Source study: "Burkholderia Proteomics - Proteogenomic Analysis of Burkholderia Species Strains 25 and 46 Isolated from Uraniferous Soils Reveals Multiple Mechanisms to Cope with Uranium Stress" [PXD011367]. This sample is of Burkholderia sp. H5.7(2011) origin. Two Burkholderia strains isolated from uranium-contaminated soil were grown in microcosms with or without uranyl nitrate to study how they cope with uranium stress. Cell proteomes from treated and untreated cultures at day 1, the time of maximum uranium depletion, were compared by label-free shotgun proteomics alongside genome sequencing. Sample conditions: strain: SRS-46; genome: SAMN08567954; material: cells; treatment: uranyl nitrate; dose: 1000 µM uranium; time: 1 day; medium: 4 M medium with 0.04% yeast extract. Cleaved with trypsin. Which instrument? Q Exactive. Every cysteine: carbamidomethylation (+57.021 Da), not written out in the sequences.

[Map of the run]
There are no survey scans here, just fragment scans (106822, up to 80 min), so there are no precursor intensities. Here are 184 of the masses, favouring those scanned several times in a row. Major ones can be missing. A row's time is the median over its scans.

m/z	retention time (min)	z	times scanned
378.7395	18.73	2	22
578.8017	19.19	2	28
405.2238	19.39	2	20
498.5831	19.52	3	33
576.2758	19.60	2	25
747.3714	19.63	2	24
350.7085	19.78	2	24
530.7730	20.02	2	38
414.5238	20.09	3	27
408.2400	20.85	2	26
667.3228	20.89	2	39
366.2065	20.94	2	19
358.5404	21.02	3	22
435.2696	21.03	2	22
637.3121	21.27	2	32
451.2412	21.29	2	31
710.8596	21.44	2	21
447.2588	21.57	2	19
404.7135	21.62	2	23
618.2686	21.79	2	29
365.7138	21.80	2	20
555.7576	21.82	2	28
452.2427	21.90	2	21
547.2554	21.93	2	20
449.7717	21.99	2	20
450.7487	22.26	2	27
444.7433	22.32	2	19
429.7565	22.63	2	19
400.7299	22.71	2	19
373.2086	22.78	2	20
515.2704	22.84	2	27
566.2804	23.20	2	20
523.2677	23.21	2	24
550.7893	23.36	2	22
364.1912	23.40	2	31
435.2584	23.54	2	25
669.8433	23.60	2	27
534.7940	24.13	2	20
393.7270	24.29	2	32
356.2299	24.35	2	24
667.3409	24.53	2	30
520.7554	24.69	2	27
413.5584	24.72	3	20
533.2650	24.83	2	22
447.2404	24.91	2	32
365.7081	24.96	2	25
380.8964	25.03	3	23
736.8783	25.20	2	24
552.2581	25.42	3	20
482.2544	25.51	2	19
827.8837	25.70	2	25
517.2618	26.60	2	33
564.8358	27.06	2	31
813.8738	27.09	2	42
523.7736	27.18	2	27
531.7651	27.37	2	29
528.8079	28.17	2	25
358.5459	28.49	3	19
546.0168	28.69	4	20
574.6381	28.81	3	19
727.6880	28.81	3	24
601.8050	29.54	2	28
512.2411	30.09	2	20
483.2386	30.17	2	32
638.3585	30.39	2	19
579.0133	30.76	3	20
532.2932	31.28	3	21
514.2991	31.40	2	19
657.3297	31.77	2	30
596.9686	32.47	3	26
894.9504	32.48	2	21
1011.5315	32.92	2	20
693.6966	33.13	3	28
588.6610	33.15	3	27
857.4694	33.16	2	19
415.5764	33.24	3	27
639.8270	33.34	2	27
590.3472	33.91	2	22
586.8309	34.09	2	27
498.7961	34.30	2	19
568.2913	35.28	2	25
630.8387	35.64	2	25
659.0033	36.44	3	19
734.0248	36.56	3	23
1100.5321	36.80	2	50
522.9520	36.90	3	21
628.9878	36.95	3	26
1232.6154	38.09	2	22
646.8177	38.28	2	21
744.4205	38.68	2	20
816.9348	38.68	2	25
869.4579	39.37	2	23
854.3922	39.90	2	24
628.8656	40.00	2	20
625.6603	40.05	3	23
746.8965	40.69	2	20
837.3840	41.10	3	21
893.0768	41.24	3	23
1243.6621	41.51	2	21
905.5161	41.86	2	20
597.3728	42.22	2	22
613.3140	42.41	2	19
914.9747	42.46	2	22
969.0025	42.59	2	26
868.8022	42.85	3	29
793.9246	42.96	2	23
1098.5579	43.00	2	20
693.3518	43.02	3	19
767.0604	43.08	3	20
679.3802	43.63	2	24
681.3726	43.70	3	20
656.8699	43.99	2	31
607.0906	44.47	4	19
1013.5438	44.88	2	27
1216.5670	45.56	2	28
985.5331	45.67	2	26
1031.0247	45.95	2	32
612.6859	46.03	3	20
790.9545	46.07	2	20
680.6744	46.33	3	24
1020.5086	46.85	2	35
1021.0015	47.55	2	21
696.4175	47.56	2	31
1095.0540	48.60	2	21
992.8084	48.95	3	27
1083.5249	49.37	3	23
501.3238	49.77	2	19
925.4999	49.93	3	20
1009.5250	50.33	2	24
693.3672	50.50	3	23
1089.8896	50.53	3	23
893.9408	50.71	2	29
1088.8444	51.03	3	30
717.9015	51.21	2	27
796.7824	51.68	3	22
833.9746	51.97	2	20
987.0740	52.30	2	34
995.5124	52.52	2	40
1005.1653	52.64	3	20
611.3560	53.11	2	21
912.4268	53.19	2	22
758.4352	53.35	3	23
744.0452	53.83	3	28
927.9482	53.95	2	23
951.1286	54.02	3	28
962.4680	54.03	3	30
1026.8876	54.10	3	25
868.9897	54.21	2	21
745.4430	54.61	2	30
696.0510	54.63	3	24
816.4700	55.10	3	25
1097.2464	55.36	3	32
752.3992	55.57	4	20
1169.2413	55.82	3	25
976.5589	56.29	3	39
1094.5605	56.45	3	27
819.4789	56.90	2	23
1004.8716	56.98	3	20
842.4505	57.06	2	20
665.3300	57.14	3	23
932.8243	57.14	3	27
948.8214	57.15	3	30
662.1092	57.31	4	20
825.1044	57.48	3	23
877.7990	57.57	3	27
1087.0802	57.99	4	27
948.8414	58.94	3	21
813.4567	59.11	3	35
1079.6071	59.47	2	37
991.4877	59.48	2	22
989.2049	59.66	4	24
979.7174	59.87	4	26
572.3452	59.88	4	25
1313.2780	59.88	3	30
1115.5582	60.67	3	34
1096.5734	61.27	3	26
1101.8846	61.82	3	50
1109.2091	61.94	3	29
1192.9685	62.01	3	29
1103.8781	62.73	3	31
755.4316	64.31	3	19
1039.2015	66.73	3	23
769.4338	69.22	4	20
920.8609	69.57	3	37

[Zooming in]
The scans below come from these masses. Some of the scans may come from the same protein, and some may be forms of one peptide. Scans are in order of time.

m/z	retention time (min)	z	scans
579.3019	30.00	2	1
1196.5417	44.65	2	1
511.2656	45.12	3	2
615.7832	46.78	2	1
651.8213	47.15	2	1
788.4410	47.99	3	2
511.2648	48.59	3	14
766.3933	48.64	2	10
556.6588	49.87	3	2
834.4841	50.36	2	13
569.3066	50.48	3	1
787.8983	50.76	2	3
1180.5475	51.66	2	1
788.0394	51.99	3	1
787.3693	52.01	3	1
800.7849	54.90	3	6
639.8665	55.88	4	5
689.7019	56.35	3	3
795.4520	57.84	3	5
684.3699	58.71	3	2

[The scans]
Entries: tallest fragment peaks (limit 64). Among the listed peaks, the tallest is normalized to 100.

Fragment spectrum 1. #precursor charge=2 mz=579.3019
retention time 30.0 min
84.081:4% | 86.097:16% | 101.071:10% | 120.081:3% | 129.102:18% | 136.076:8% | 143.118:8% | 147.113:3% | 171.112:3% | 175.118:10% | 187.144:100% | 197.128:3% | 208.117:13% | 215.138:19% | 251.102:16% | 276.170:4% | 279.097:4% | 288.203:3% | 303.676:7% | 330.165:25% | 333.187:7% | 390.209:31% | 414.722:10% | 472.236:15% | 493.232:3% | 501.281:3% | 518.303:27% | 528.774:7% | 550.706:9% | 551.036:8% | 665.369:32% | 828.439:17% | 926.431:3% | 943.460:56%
Match: TIDYFKGTGR
Match confidence: firm, 99%
Peaks accounted for:
- imm(K-NH3), 84.081
- imm(L/I), 86.097
- imm(F), 120.081
- imm(Y), 136.076
- y(1), 175.118
- a(2), 187.144
- b(2)-H2O, 197.128
- b(2), 215.138
- DY-CO internal, 251.102
- FK internal, 276.170
- DY internal, 279.097
- b(3), 330.165
- y(3), 333.187
- y(4), 390.209
- y(7)²⁺, 414.722
- y(8)²⁺, 472.236
- b(4), 493.232
- y(5)-NH3, 501.281
- y(5), 518.303
- y(9)²⁺, 528.774
- y(6), 665.369
- y(7), 828.439
- y(8)-NH3, 926.431
- y(8), 943.460

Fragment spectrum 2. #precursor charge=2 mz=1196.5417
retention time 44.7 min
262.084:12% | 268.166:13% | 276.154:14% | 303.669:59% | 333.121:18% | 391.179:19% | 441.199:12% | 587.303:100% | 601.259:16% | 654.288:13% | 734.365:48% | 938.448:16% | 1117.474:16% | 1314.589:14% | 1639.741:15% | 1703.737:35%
Match: ATIANM[+15.9949]APEYGATM[+15.9949]GFFPVDEK
Match confidence: good, 90%
Peaks accounted for:
- NM[+15.9949] internal, 262.084
- b(3)-H2O, 268.166
- y(2), 276.154
- ANM[+15.9949] internal, 333.121
- y(3), 391.179
- y(5), 587.303
- b(6)-NH3, 601.259
- y(6), 734.365
- y(8), 938.448
- b(11)-H2O, 1117.474
- y(12), 1314.589
- y(15)-CH4SO, 1639.741
- y(15), 1703.737

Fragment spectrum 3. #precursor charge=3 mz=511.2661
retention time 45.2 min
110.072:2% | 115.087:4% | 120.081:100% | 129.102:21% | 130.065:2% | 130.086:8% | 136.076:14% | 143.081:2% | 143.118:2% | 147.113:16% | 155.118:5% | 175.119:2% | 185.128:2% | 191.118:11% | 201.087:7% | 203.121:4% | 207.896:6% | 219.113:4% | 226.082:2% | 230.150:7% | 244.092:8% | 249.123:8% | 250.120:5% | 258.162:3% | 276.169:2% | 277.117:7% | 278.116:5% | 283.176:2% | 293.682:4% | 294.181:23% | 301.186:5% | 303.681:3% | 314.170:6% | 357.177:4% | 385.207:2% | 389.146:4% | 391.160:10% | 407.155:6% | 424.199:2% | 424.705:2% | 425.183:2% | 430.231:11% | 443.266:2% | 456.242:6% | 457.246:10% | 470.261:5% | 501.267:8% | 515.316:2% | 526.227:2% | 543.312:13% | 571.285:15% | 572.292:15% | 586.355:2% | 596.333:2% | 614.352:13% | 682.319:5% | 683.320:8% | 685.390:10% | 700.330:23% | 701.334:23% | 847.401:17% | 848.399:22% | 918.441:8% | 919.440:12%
Match: TKAEIAAFENYFK
Match confidence: firm, 99%
Peaks accounted for:
- AA-CO internal, 115.087
- imm(F), 120.081
- y(1)-H2O, 129.102
- y(1)-NH3, 130.086
- imm(Y), 136.076
- AA internal, 143.081
- y(1), 147.113
- IA internal, 185.128
- AF-CO internal, 191.118
- AE internal, 201.087
- AF internal, 219.113
- EN-H2O internal, 226.082
- b(2), 230.150
- EN internal, 244.092
- FE-CO internal, 249.123
- NY-CO internal, 250.120
- y(2)-H2O, 276.169
- FE internal, 277.117
- NY internal, 278.116
- b(3)-H2O, 283.176
- y(2), 294.181
- b(3), 301.186
- AEI internal, 314.170
- AEIA internal, 385.207
- ENY-H2O internal, 389.146
- FEN internal, 391.160
- ENY internal, 407.155
- y(6)²⁺, 424.199
- NYF internal, 425.183
- b(4), 430.231
- y(3), 457.246
- a(5), 515.316
- b(5), 543.312
- y(4), 571.285
- a(6), 586.355
- b(6)-H2O, 596.333
- b(6), 614.352
- y(5)-H2O, 682.319
- b(7), 685.390
- y(5), 700.330
- y(6), 847.401
- y(7), 918.441

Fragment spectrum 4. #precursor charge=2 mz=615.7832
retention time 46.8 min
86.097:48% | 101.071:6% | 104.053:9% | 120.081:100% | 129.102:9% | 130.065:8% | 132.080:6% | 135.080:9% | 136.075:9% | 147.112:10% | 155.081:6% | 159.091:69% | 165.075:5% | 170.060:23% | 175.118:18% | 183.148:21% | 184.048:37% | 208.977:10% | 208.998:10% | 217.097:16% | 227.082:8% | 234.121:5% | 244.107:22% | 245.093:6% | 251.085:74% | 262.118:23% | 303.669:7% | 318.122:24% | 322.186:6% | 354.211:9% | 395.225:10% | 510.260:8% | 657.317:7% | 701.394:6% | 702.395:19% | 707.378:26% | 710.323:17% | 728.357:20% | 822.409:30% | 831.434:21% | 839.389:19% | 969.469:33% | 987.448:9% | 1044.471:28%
Match: WGMQAFDTFK
Match confidence: firm, 99%
Peaks accounted for:
- imm(Q), 101.071
- imm(M), 104.053
- imm(F), 120.081
- y(1)-H2O, 129.102
- y(1), 147.112
- imm(W), 159.091
- b(2), 244.107
- y(3), 395.225
- y(4), 510.260
- y(5), 657.317
- y(6), 728.357
- y(7)-NH3, 839.389
- y(8), 987.448
- y(9), 1044.471

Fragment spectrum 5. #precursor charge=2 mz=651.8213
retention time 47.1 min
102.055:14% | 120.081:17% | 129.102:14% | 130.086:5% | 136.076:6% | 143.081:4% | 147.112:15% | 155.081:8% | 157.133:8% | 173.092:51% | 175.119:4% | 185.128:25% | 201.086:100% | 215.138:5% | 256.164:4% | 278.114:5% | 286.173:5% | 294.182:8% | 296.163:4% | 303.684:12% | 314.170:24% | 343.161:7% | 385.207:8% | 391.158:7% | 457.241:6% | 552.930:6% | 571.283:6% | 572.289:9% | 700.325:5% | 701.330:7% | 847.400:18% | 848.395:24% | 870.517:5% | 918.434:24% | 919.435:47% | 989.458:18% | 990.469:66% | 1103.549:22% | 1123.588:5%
Against scan 3, this peptide measures about 229.15 Da lighter. The peaks in common include scan 3's y(1), y(2), y(3), y(4), y(5), y(6) and y(7). Shifted by that mass: scan 3's b(4) to 201.086 (b(2) here), b(5) to 314.170 (b(3) here), b(6) to 385.207 (b(4) here).
Match: AEIAAFENYFK
Match confidence: firm, 99%
Peaks accounted for:
- imm(E), 102.055
- imm(F), 120.081
- y(1)-H2O, 129.102
- y(1)-NH3, 130.086
- imm(Y), 136.076
- AA internal, 143.081
- y(1), 147.112
- IA-CO internal, 157.133
- a(2), 173.092
- IA internal, 185.128
- b(2), 201.086
- IAA internal, 256.164
- NY internal, 278.114
- a(3), 286.173
- y(2), 294.182
- b(3)-H2O, 296.163
- b(3), 314.170
- b(4), 385.207
- FEN internal, 391.158
- y(3), 457.241
- y(4), 571.283
- y(5), 700.325
- y(6), 847.400
- y(7), 918.434
- y(8), 989.458

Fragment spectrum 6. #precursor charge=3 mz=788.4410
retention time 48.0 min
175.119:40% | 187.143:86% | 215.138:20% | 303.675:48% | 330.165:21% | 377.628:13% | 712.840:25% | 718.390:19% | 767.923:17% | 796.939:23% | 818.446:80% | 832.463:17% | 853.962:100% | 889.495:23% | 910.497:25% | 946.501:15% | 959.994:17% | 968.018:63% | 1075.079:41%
Match: not identified

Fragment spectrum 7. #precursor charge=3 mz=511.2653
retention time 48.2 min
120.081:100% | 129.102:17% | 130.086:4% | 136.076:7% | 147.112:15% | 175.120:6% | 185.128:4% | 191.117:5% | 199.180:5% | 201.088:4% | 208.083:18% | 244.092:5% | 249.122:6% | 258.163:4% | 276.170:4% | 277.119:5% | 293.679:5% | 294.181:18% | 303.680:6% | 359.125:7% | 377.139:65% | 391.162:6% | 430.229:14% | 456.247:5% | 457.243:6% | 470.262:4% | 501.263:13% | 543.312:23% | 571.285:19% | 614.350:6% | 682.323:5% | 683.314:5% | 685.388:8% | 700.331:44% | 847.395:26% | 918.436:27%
Same precursor as scan 3, but 3 min later. Shared peaks include that scan's b(7), y(1), y(2), y(3), y(4), y(5), y(6) and y(7).
Match: TKAEIAAFENYFK
Match confidence: firm, 99%
Peaks accounted for:
- imm(F), 120.081
- y(1)-H2O, 129.102
- y(1)-NH3, 130.086
- imm(Y), 136.076
- y(1), 147.112
- IA internal, 185.128
- AE internal, 201.088
- EN internal, 244.092
- FE-CO internal, 249.122
- y(2)-H2O, 276.170
- FE internal, 277.119
- y(2), 294.181
- FEN internal, 391.162
- b(4), 430.229
- y(3), 457.243
- b(5), 543.312
- y(4), 571.285
- b(6), 614.350
- y(5)-H2O, 682.323
- b(7), 685.388
- y(5), 700.331
- y(6), 847.395
- y(7), 918.436

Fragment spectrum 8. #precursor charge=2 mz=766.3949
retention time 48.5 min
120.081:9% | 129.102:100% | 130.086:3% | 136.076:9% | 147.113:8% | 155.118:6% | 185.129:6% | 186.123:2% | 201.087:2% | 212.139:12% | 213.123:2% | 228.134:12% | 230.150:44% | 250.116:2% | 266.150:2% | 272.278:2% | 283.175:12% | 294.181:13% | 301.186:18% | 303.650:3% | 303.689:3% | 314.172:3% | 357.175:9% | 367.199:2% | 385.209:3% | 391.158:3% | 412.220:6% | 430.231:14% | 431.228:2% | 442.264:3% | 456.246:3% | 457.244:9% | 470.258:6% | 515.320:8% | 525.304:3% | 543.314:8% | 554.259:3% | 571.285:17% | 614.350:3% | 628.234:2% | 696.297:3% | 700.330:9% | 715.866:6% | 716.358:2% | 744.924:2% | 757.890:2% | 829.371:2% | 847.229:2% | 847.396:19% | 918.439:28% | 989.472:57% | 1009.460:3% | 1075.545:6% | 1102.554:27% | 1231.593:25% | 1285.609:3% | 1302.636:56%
The same neutral mass as scan 7, at another charge and at about the same time. The peaks in common include scan 7's b(6), y(1), y(2), y(3), y(4), y(5), y(6) and y(7).
Match: TKAEIAAFENYFK
Match confidence: firm, 99%
Peaks accounted for:
- imm(F), 120.081
- y(1)-H2O, 129.102
- y(1)-NH3, 130.086
- imm(Y), 136.076
- y(1), 147.113
- IA internal, 185.129
- AE internal, 201.087
- b(2)-H2O, 212.139
- b(2)-NH3, 213.123
- b(2), 230.150
- b(3)-H2O, 283.175
- y(2), 294.181
- b(3), 301.186
- AEI internal, 314.172
- AEIA internal, 385.209
- FEN internal, 391.158
- b(4)-H2O, 412.220
- b(4), 430.231
- KAEI internal, 442.264
- y(3), 457.244
- a(5), 515.320
- b(5)-H2O, 525.304
- b(5), 543.314
- y(4)-NH3, 554.259
- y(4), 571.285
- b(6), 614.350
- y(5), 700.330
- y(12)²⁺, 715.866
- y(6), 847.396
- y(7), 918.439
- y(8), 989.472
- b(10), 1075.545
- y(9), 1102.554
- y(10), 1231.593
- y(11)-NH3, 1285.609
- y(11), 1302.636

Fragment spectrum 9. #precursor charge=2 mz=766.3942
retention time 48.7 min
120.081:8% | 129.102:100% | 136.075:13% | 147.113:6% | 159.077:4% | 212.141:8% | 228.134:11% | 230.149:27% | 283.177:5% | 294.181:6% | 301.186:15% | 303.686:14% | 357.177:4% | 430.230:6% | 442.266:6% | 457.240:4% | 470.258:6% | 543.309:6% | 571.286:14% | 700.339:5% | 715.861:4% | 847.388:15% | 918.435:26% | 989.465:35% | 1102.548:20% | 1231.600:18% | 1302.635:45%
Same neutral mass as scan 7, at another charge. Shared peaks include scan 7's b(5), y(1), y(2), y(3), y(4), y(5), y(6) and y(7).
Match: TKAEIAAFENYFK
Match confidence: firm, 99%
Peaks accounted for:
- imm(F), 120.081
- y(1)-H2O, 129.102
- imm(Y), 136.075
- y(1), 147.113
- b(2)-H2O, 212.141
- b(2), 230.149
- b(3)-H2O, 283.177
- y(2), 294.181
- b(3), 301.186
- b(4), 430.230
- KAEI internal, 442.266
- y(3), 457.240
- b(5), 543.309
- y(4), 571.286
- y(5), 700.339
- y(12)²⁺, 715.861
- y(6), 847.388
- y(7), 918.435
- y(8), 989.465
- y(9), 1102.548
- y(10), 1231.600
- y(11), 1302.635

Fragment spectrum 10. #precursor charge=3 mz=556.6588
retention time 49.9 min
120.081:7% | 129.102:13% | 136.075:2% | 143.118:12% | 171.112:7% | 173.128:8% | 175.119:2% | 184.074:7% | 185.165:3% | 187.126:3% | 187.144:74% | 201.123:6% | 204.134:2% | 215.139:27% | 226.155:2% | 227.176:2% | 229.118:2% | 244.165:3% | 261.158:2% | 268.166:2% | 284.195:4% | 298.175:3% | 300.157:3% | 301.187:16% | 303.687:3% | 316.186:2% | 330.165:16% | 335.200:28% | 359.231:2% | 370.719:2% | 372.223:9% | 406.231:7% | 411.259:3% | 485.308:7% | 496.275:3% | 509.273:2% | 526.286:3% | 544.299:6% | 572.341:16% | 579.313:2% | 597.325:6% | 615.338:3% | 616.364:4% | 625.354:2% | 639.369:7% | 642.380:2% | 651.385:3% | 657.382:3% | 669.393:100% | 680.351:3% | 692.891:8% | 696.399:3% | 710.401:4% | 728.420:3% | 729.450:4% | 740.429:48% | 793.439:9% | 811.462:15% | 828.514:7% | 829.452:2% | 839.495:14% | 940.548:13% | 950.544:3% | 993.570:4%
Match: TLTLDLATVAPSLAGPK
Match confidence: firm, 99%
Peaks accounted for:
- y(1)-H2O, 129.102
- VA-CO internal, 143.118
- VA internal, 171.112
- TV-CO internal, 173.128
- a(2), 187.144
- TV internal, 201.123
- b(2), 215.139
- y(2)-H2O, 226.155
- LD internal, 229.118
- y(2), 244.165
- VAP internal, 268.166
- b(3)-H2O, 298.175
- DLA internal, 300.157
- y(3), 301.187
- b(3), 316.186
- TLD internal, 330.165
- y(7)²⁺, 335.200
- y(8)²⁺, 370.719
- y(4), 372.223
- b(4)-H2O, 411.259
- y(5), 485.308
- b(5)-H2O, 526.286
- b(5), 544.299
- y(6), 572.341
- b(6)-H2O, 639.369
- y(7)-H2O, 651.385
- b(6), 657.382
- y(7), 669.393
- b(7)-H2O, 710.401
- b(7), 728.420
- y(8), 740.429
- b(8)-H2O, 811.462
- y(9), 839.495
- y(10), 940.548
- y(11)-H2O, 993.570

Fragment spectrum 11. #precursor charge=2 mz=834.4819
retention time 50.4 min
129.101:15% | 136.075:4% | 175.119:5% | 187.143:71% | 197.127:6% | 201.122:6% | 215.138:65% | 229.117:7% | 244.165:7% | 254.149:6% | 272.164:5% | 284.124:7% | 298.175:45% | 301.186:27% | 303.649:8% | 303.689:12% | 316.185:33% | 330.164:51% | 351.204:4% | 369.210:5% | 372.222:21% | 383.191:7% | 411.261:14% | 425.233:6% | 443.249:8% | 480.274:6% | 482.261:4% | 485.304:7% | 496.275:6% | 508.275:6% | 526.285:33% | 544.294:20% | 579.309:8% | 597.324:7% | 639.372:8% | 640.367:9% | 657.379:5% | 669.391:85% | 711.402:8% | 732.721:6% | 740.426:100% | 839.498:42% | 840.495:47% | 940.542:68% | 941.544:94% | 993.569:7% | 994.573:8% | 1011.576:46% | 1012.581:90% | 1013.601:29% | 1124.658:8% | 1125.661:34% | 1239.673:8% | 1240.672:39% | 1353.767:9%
The same neutral mass as scan 10, in a different charge state and at about the same time. Shared peaks include that scan's y(2), y(3), y(4), y(5), y(7), y(8), y(9) and y(10).
Match: TLTLDLATVAPSLAGPK
Match confidence: firm, 99%
Peaks accounted for:
- y(1)-H2O, 129.101
- a(2), 187.143
- b(2)-H2O, 197.127
- TV internal, 201.122
- b(2), 215.138
- LD internal, 229.117
- y(2), 244.165
- b(3)-H2O, 298.175
- y(3), 301.186
- b(3), 316.185
- TLD internal, 330.164
- TVAP internal, 369.210
- y(4), 372.222
- b(4)-H2O, 411.261
- LTLD internal, 443.249
- y(5), 485.304
- b(5)-H2O, 526.285
- b(5), 544.294
- b(6)-H2O, 639.372
- b(6), 657.379
- y(7), 669.391
- y(8), 740.426
- y(9), 839.498
- y(10), 940.542
- y(11)-H2O, 993.569
- y(11)-H2O iso1, 994.573
- y(11), 1011.576
- y(12), 1124.658
- y(13), 1239.673

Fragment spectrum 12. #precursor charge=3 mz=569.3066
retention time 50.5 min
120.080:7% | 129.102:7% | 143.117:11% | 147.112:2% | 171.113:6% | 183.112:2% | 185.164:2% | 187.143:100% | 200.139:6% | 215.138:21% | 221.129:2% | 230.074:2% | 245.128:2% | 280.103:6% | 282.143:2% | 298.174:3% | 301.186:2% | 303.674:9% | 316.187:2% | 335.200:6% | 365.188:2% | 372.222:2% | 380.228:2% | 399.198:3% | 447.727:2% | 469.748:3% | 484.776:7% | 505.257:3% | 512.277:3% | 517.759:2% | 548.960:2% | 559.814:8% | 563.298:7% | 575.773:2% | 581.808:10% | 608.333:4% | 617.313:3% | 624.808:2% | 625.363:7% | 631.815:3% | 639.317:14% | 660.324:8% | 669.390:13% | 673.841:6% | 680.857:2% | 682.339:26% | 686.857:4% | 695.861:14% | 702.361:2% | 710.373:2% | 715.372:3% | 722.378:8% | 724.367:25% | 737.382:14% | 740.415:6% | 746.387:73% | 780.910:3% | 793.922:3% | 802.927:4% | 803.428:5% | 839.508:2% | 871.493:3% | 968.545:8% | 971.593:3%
Compared with scan 10, this peptide measures about 37.94 Da heavier. Recurring here: that scan's b(2), b(3), y(3), y(4), y(7) and y(7)²⁺.
Match: TLTLDLATVAPSLAGPK plus a calcium ion in place of two protons (+37.947 Da), site not determined
Match confidence: good, 90%
Peaks accounted for:
- y(1)-H2O, 129.102
- VA-CO internal, 143.117
- y(1), 147.112
- VA internal, 171.113
- a(2), 187.143
- b(2), 215.138
- b(3)-H2O, 298.174
- y(3), 301.186
- b(3), 316.187
- y(7)²⁺, 335.200
- y(4), 372.222
- precursor-H2O³⁺, 563.298
- y(13)²⁺, 639.317
- y(7), 669.390
- y(14)-H2O²⁺, 686.857
- y(14)²⁺, 695.861
- y(15)-H2O²⁺, 737.382
- y(15)²⁺, 746.387
- y(16)-H2O²⁺, 793.922
- y(16)²⁺, 802.927
- y(16)²⁺ iso1, 803.428

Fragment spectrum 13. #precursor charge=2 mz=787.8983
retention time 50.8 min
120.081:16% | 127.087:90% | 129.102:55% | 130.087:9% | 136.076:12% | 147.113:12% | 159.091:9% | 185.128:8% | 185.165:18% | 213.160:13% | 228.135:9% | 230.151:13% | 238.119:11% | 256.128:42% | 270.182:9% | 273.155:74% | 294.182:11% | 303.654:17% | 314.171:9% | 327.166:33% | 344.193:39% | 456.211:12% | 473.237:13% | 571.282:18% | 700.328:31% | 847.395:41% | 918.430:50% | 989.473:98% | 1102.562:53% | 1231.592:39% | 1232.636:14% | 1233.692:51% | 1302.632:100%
Compared with scan 3, the neutral mass is about 43.01 Da heavier. Recurring here: scan 3's y(1), y(2), y(4), y(5), y(6) and y(7). Moved by the same mass: that scan's b(2) to 273.155, b(3) to 344.193, b(4) to 473.237.
Match: TK[+43.0058]AEIAAFENYFK
Match confidence: good, 90%
Peaks accounted for:
- imm(F), 120.081
- y(1)-H2O, 129.102
- y(1)-NH3, 130.087
- imm(Y), 136.076
- y(1), 147.113
- IA internal, 185.128
- b(2)-NH3, 256.128
- b(2), 273.155
- y(2), 294.182
- AEI internal, 314.171
- b(3)-NH3, 327.166
- b(3), 344.193
- b(4)-NH3, 456.211
- b(4), 473.237
- y(4), 571.282
- y(5), 700.328
- y(6), 847.395
- y(7), 918.430
- y(8), 989.473
- y(9), 1102.562
- y(10), 1231.592
- y(11), 1302.632

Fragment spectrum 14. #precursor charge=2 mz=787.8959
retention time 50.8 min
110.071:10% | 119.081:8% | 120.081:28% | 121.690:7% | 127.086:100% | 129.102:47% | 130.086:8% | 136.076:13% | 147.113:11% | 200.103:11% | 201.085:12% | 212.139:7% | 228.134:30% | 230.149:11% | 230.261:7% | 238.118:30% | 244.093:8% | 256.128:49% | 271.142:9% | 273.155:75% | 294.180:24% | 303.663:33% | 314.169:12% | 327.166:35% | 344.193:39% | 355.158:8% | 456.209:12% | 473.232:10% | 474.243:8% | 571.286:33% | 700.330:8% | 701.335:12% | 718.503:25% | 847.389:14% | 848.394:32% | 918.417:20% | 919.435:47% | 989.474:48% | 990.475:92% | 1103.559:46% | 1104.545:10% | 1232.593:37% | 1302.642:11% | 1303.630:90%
Same precursor as scan 13 and at about the same time. Shared peaks include scan 13's b(4), y(1), y(2), y(4), y(5), y(6), y(8) and y(11).
Match: TK[+43.0058]AEIAAFENYFK
Match confidence: fair, 80%
Alternative assignments: [+43.0058]-TKAEIAAFENYFK, speculative, 10%
Localization is not certain.
Peaks accounted for (top candidate):
- imm(F), 120.081
- y(1)-H2O, 129.102
- y(1)-NH3, 130.086
- imm(Y), 136.076
- y(1), 147.113
- b(2)-NH3, 256.128
- b(2), 273.155
- y(2), 294.180
- AEI internal, 314.169
- b(3)-NH3, 327.166
- b(3), 344.193
- b(4)-NH3, 456.209
- b(4), 473.232
- y(4), 571.286
- y(5), 700.330
- y(6), 847.389
- y(8), 989.474
- y(11), 1302.642

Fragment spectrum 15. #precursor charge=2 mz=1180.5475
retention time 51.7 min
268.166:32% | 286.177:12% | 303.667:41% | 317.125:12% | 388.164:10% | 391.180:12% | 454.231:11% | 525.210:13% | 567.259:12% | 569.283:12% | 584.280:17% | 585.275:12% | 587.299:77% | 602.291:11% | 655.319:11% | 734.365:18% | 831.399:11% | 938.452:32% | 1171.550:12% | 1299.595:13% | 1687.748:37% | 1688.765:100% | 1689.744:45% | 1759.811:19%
Relative to scan 2, the neutral mass is about 31.99 Da lighter. Shared peaks include scan 2's y(3), y(5), y(6) and y(8).
Match: ATIANMAPEYGATMGFFPVDEK
Match confidence: good, 90%
Peaks accounted for:
- b(3)-H2O, 268.166
- b(3), 286.177
- ANM internal, 317.125
- ANMA internal, 388.164
- y(3), 391.180
- b(5)-NH3, 454.231
- y(5)-H2O, 569.283
- b(6)-H2O, 584.280
- y(5), 587.299
- b(6), 602.291
- b(7)-H2O, 655.319
- y(6), 734.365
- y(8), 938.452
- y(15), 1687.748

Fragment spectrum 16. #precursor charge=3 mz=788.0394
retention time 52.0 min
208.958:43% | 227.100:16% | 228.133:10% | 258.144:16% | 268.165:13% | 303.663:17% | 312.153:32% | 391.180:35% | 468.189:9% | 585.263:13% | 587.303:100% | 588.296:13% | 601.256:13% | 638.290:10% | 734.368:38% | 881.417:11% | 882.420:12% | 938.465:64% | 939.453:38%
Match: ATIANMAPEYGATMGFFPVDEK as its M+2 isotope
Match confidence: tentative, 60%
Alternative assignments: other, tentative, 40%
Peaks accounted for:
- PE internal, 227.100
- y(2)-H2O, 258.144
- b(3)-H2O, 268.165
- PVD internal, 312.153
- y(3), 391.180
- b(6)-NH3, 585.263
- y(5), 587.303
- y(6), 734.368
- b(9)-H2O, 881.417
- b(9)-H2O iso1, 882.420
- y(8), 938.465

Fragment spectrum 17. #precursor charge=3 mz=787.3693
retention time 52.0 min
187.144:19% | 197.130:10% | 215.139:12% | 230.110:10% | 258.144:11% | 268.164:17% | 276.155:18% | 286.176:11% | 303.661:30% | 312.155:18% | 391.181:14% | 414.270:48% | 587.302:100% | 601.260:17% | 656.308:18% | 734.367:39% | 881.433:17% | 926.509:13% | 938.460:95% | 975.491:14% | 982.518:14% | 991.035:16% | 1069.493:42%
The same neutral mass as scan 15, at another charge and at about the same time. Recurring here: that scan's b(3), y(3), y(5), y(6) and y(8).
Match: ATIANMAPEYGATMGFFPVDEK
Match confidence: good, 90%
Peaks accounted for:
- TI-CO internal, 187.144
- TI internal, 215.139
- GAT internal, 230.110
- y(2)-H2O, 258.144
- b(3)-H2O, 268.164
- y(2), 276.155
- b(3), 286.176
- PVD internal, 312.155
- y(3), 391.181
- y(5), 587.302
- b(7)-NH3, 656.308
- y(6), 734.367
- y(7), 881.433
- y(8), 938.460
- y(9), 1069.493

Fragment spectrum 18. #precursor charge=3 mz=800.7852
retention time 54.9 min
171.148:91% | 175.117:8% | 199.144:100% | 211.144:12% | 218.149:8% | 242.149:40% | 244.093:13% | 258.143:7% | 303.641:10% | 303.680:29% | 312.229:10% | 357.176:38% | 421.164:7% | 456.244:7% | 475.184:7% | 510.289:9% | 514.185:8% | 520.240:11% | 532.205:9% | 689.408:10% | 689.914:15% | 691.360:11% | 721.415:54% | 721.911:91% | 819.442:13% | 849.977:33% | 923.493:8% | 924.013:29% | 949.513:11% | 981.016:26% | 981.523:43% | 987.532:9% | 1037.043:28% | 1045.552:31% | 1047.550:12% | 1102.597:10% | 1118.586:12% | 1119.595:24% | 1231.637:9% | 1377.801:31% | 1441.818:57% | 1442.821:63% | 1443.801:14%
Match: VVLQDFTGVPLLADIAAM[+15.9949]RGVAK
Match confidence: good, 90%
Peaks accounted for:
- a(2), 171.148
- b(2), 199.144
- y(2), 218.149
- TGV internal, 258.143
- b(3), 312.229
- LQD internal, 357.176
- VLQD internal, 456.244
- PLLAD internal, 510.289
- y(14)-CH4SO²⁺, 689.408
- y(14)-CH4SO²⁺ iso1, 689.914
- y(14)²⁺, 721.415
- y(14)²⁺ iso1, 721.911
- y(8), 819.442
- y(17)²⁺, 849.977
- y(18)²⁺, 923.493
- y(19)²⁺, 981.016
- y(19)²⁺ iso1, 981.523
- y(10), 1047.550
- y(11), 1118.586
- y(14), 1441.818
- y(14) iso1, 1442.821

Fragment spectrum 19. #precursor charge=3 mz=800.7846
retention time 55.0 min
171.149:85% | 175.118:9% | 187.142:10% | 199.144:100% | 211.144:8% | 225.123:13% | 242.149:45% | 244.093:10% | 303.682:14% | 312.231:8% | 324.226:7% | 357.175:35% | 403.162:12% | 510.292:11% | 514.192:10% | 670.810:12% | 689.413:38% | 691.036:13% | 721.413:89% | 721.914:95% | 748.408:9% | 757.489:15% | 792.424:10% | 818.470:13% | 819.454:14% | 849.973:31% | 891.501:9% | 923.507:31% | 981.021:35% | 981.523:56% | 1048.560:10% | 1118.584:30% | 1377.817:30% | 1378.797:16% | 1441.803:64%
The same precursor as scan 18 and at about the same time. Shared peaks include scan 18's b(3), y(8), y(11), y(14), y(14)²⁺, y(17)²⁺, y(18)²⁺ and y(19)²⁺.
Match: VVLQDFTGVPLLADIAAM[+15.9949]RGVAK
Match confidence: good, 90%
Peaks accounted for:
- a(2), 171.149
- b(2), 199.144
- PL internal, 211.144
- LQ internal, 242.149
- QD internal, 244.093
- b(3), 312.231
- PLL internal, 324.226
- LQD internal, 357.175
- PLLAD internal, 510.292
- y(14)-CH4SO²⁺, 689.413
- y(14)²⁺, 721.413
- y(14)²⁺ iso1, 721.914
- y(7), 748.408
- y(8), 819.454
- y(17)²⁺, 849.973
- y(18)²⁺, 923.507
- y(19)²⁺, 981.021
- y(19)²⁺ iso1, 981.523
- y(11), 1118.584
- y(14)-CH4SO, 1377.817
- y(14), 1441.803

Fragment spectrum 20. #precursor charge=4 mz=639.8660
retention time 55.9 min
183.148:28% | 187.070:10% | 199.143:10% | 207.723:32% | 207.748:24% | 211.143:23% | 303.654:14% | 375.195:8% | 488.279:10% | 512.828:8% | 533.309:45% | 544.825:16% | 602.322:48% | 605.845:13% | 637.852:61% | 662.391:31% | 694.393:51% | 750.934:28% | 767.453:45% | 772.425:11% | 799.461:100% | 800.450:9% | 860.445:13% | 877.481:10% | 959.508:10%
Match: VVLQDFTGVPLLADIAAM[+15.9949]RGVAKR
Match confidence: good, 90%
Peaks accounted for:
- PL-CO internal, 183.148
- AD internal, 187.070
- b(2), 199.143
- PL internal, 211.143
- y(9)²⁺, 488.279
- y(15)³⁺, 533.309
- y(10)²⁺, 544.825
- y(12)²⁺, 637.852
- y(13)-CH4SO²⁺, 662.391
- y(13)²⁺, 694.393
- y(14)²⁺, 750.934
- y(15)²⁺, 799.461
- b(8), 860.445
- b(9), 959.508

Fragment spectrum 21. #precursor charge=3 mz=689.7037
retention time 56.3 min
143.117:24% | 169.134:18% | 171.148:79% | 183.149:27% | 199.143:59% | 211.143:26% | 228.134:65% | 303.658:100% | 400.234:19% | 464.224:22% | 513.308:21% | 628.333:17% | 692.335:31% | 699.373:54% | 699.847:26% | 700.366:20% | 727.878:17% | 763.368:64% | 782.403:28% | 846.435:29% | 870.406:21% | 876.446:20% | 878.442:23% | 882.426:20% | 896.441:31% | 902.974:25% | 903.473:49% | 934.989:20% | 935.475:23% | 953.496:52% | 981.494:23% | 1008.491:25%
Match: VVLQDFTGVPLLADIAAM[+15.9949]R with a sodium ion in place of a proton (+21.982 Da); the site is not settled
Match confidence: tentative, 40%
Alternative assignments: other, tentative, 60%
Peaks accounted for:
- a(2), 171.148
- b(2), 199.143
- y(4), 464.224
- y(5)-CH4SO, 513.308
- y(6)-CH4SO, 628.333
- y(6), 692.335
- y(7)-CH4SO, 699.373
- y(7), 763.368
- y(16)-CH4SO²⁺, 846.435
- y(8), 876.446
- y(16)²⁺, 878.442
- b(8), 882.426
- a(9), 953.496
- b(9), 981.494

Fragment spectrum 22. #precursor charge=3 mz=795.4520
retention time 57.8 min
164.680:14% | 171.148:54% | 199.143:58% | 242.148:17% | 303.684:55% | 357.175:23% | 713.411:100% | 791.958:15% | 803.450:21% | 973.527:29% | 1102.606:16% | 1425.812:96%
Compared with scan 19, the neutral mass is about 16.00 Da lighter. The peaks in common include scan 19's b(2). Moved by the same mass, divided by the ion's charge: that scan's y(8) to 803.450, y(11) to 1102.606, y(14) to 1425.812, y(14)²⁺ to 713.411.
Match: VVLQDFTGVPLLADIAAMRGVAK
Match confidence: tentative, 60%
Alternative assignments: other, tentative, 40%
Peaks accounted for:
- a(2), 171.148
- b(2), 199.143
- LQ internal, 242.148
- LQD internal, 357.175
- y(14)²⁺, 713.411
- y(8), 803.450
- y(11), 1102.606
- y(14), 1425.812

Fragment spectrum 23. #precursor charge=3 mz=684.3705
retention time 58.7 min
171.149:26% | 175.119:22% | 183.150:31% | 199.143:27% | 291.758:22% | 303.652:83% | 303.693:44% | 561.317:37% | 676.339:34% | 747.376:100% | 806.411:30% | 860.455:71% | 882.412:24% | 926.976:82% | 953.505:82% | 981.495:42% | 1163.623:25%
Match: VVLQDFTGVPLLADIAAMR with a sodium ion in place of a proton (+21.982 Da) (unlocalised)
Match confidence: tentative, 40%
Alternative assignments: other, tentative, 60%
Peaks accounted for:
- a(2), 171.149
- y(1), 175.119
- b(2), 199.143
- y(5), 561.317
- y(6), 676.339
- y(7), 747.376
- y(15)²⁺, 806.411
- y(8), 860.455
- b(8), 882.412
- y(17)²⁺, 926.976
- a(9), 953.505
- b(9), 981.495

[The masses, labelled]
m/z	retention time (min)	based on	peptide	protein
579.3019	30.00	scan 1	TIDYFKGTGR	acnA
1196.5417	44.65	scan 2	ATIANM[+15.9949]APEYGATM[+15.9949]GFFPVDEK	acnA
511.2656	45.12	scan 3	TKAEIAAFENYFK	acnA
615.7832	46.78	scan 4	WGMQAFDTFK	acnA
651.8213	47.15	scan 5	AEIAAFENYFK	acnA
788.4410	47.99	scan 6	unknown	-
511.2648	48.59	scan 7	TKAEIAAFENYFK	acnA
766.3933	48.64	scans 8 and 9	TKAEIAAFENYFK	acnA
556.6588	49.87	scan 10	TLTLDLATVAPSLAGPK	acnA
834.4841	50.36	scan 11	TLTLDLATVAPSLAGPK	acnA
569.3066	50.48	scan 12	TLTLDLATVAPSLAGPK plus a calcium ion in place of two protons (+37.947 Da), site not determined	acnA
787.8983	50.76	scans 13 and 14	TK[+43.0058]AEIAAFENYFK	acnA
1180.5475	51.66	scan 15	ATIANMAPEYGATMGFFPVDEK	acnA
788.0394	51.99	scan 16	ATIANMAPEYGATMGFFPVDEK as its M+2 isotope (uncertain)	acnA, if the peptide is right
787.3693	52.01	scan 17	ATIANMAPEYGATMGFFPVDEK	acnA
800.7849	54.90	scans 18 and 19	VVLQDFTGVPLLADIAAM[+15.9949]RGVAK	acnA
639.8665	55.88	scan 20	VVLQDFTGVPLLADIAAM[+15.9949]RGVAKR	acnA
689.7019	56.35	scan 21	VVLQDFTGVPLLADIAAM[+15.9949]R with a sodium ion in place of a proton (+21.982 Da) (unlocalised) (only a guess)	acnA, if the peptide is right
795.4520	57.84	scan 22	VVLQDFTGVPLLADIAAMRGVAK (uncertain)	acnA, if the peptide is right
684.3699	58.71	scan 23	VVLQDFTGVPLLADIAAMR and a sodium ion in place of a proton (+21.982 Da), position not fixed by the fragments (only a guess)	acnA, if the peptide is right

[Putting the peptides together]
- Scans 1, 2, 3, 4, 5, 7, 8, 9, 10, 11, 12, 13, 14, 15, 17, 18, 19 and 20: 8 peptides of Aconitate hydratase (acnA, A0A117XV76, Burkholderia ubonensis). These scans cover residues 86-109, 162-171, 301-345 and 363-379 of its 905 residues. Scans 16, 21, 22 and 23 may belong here too.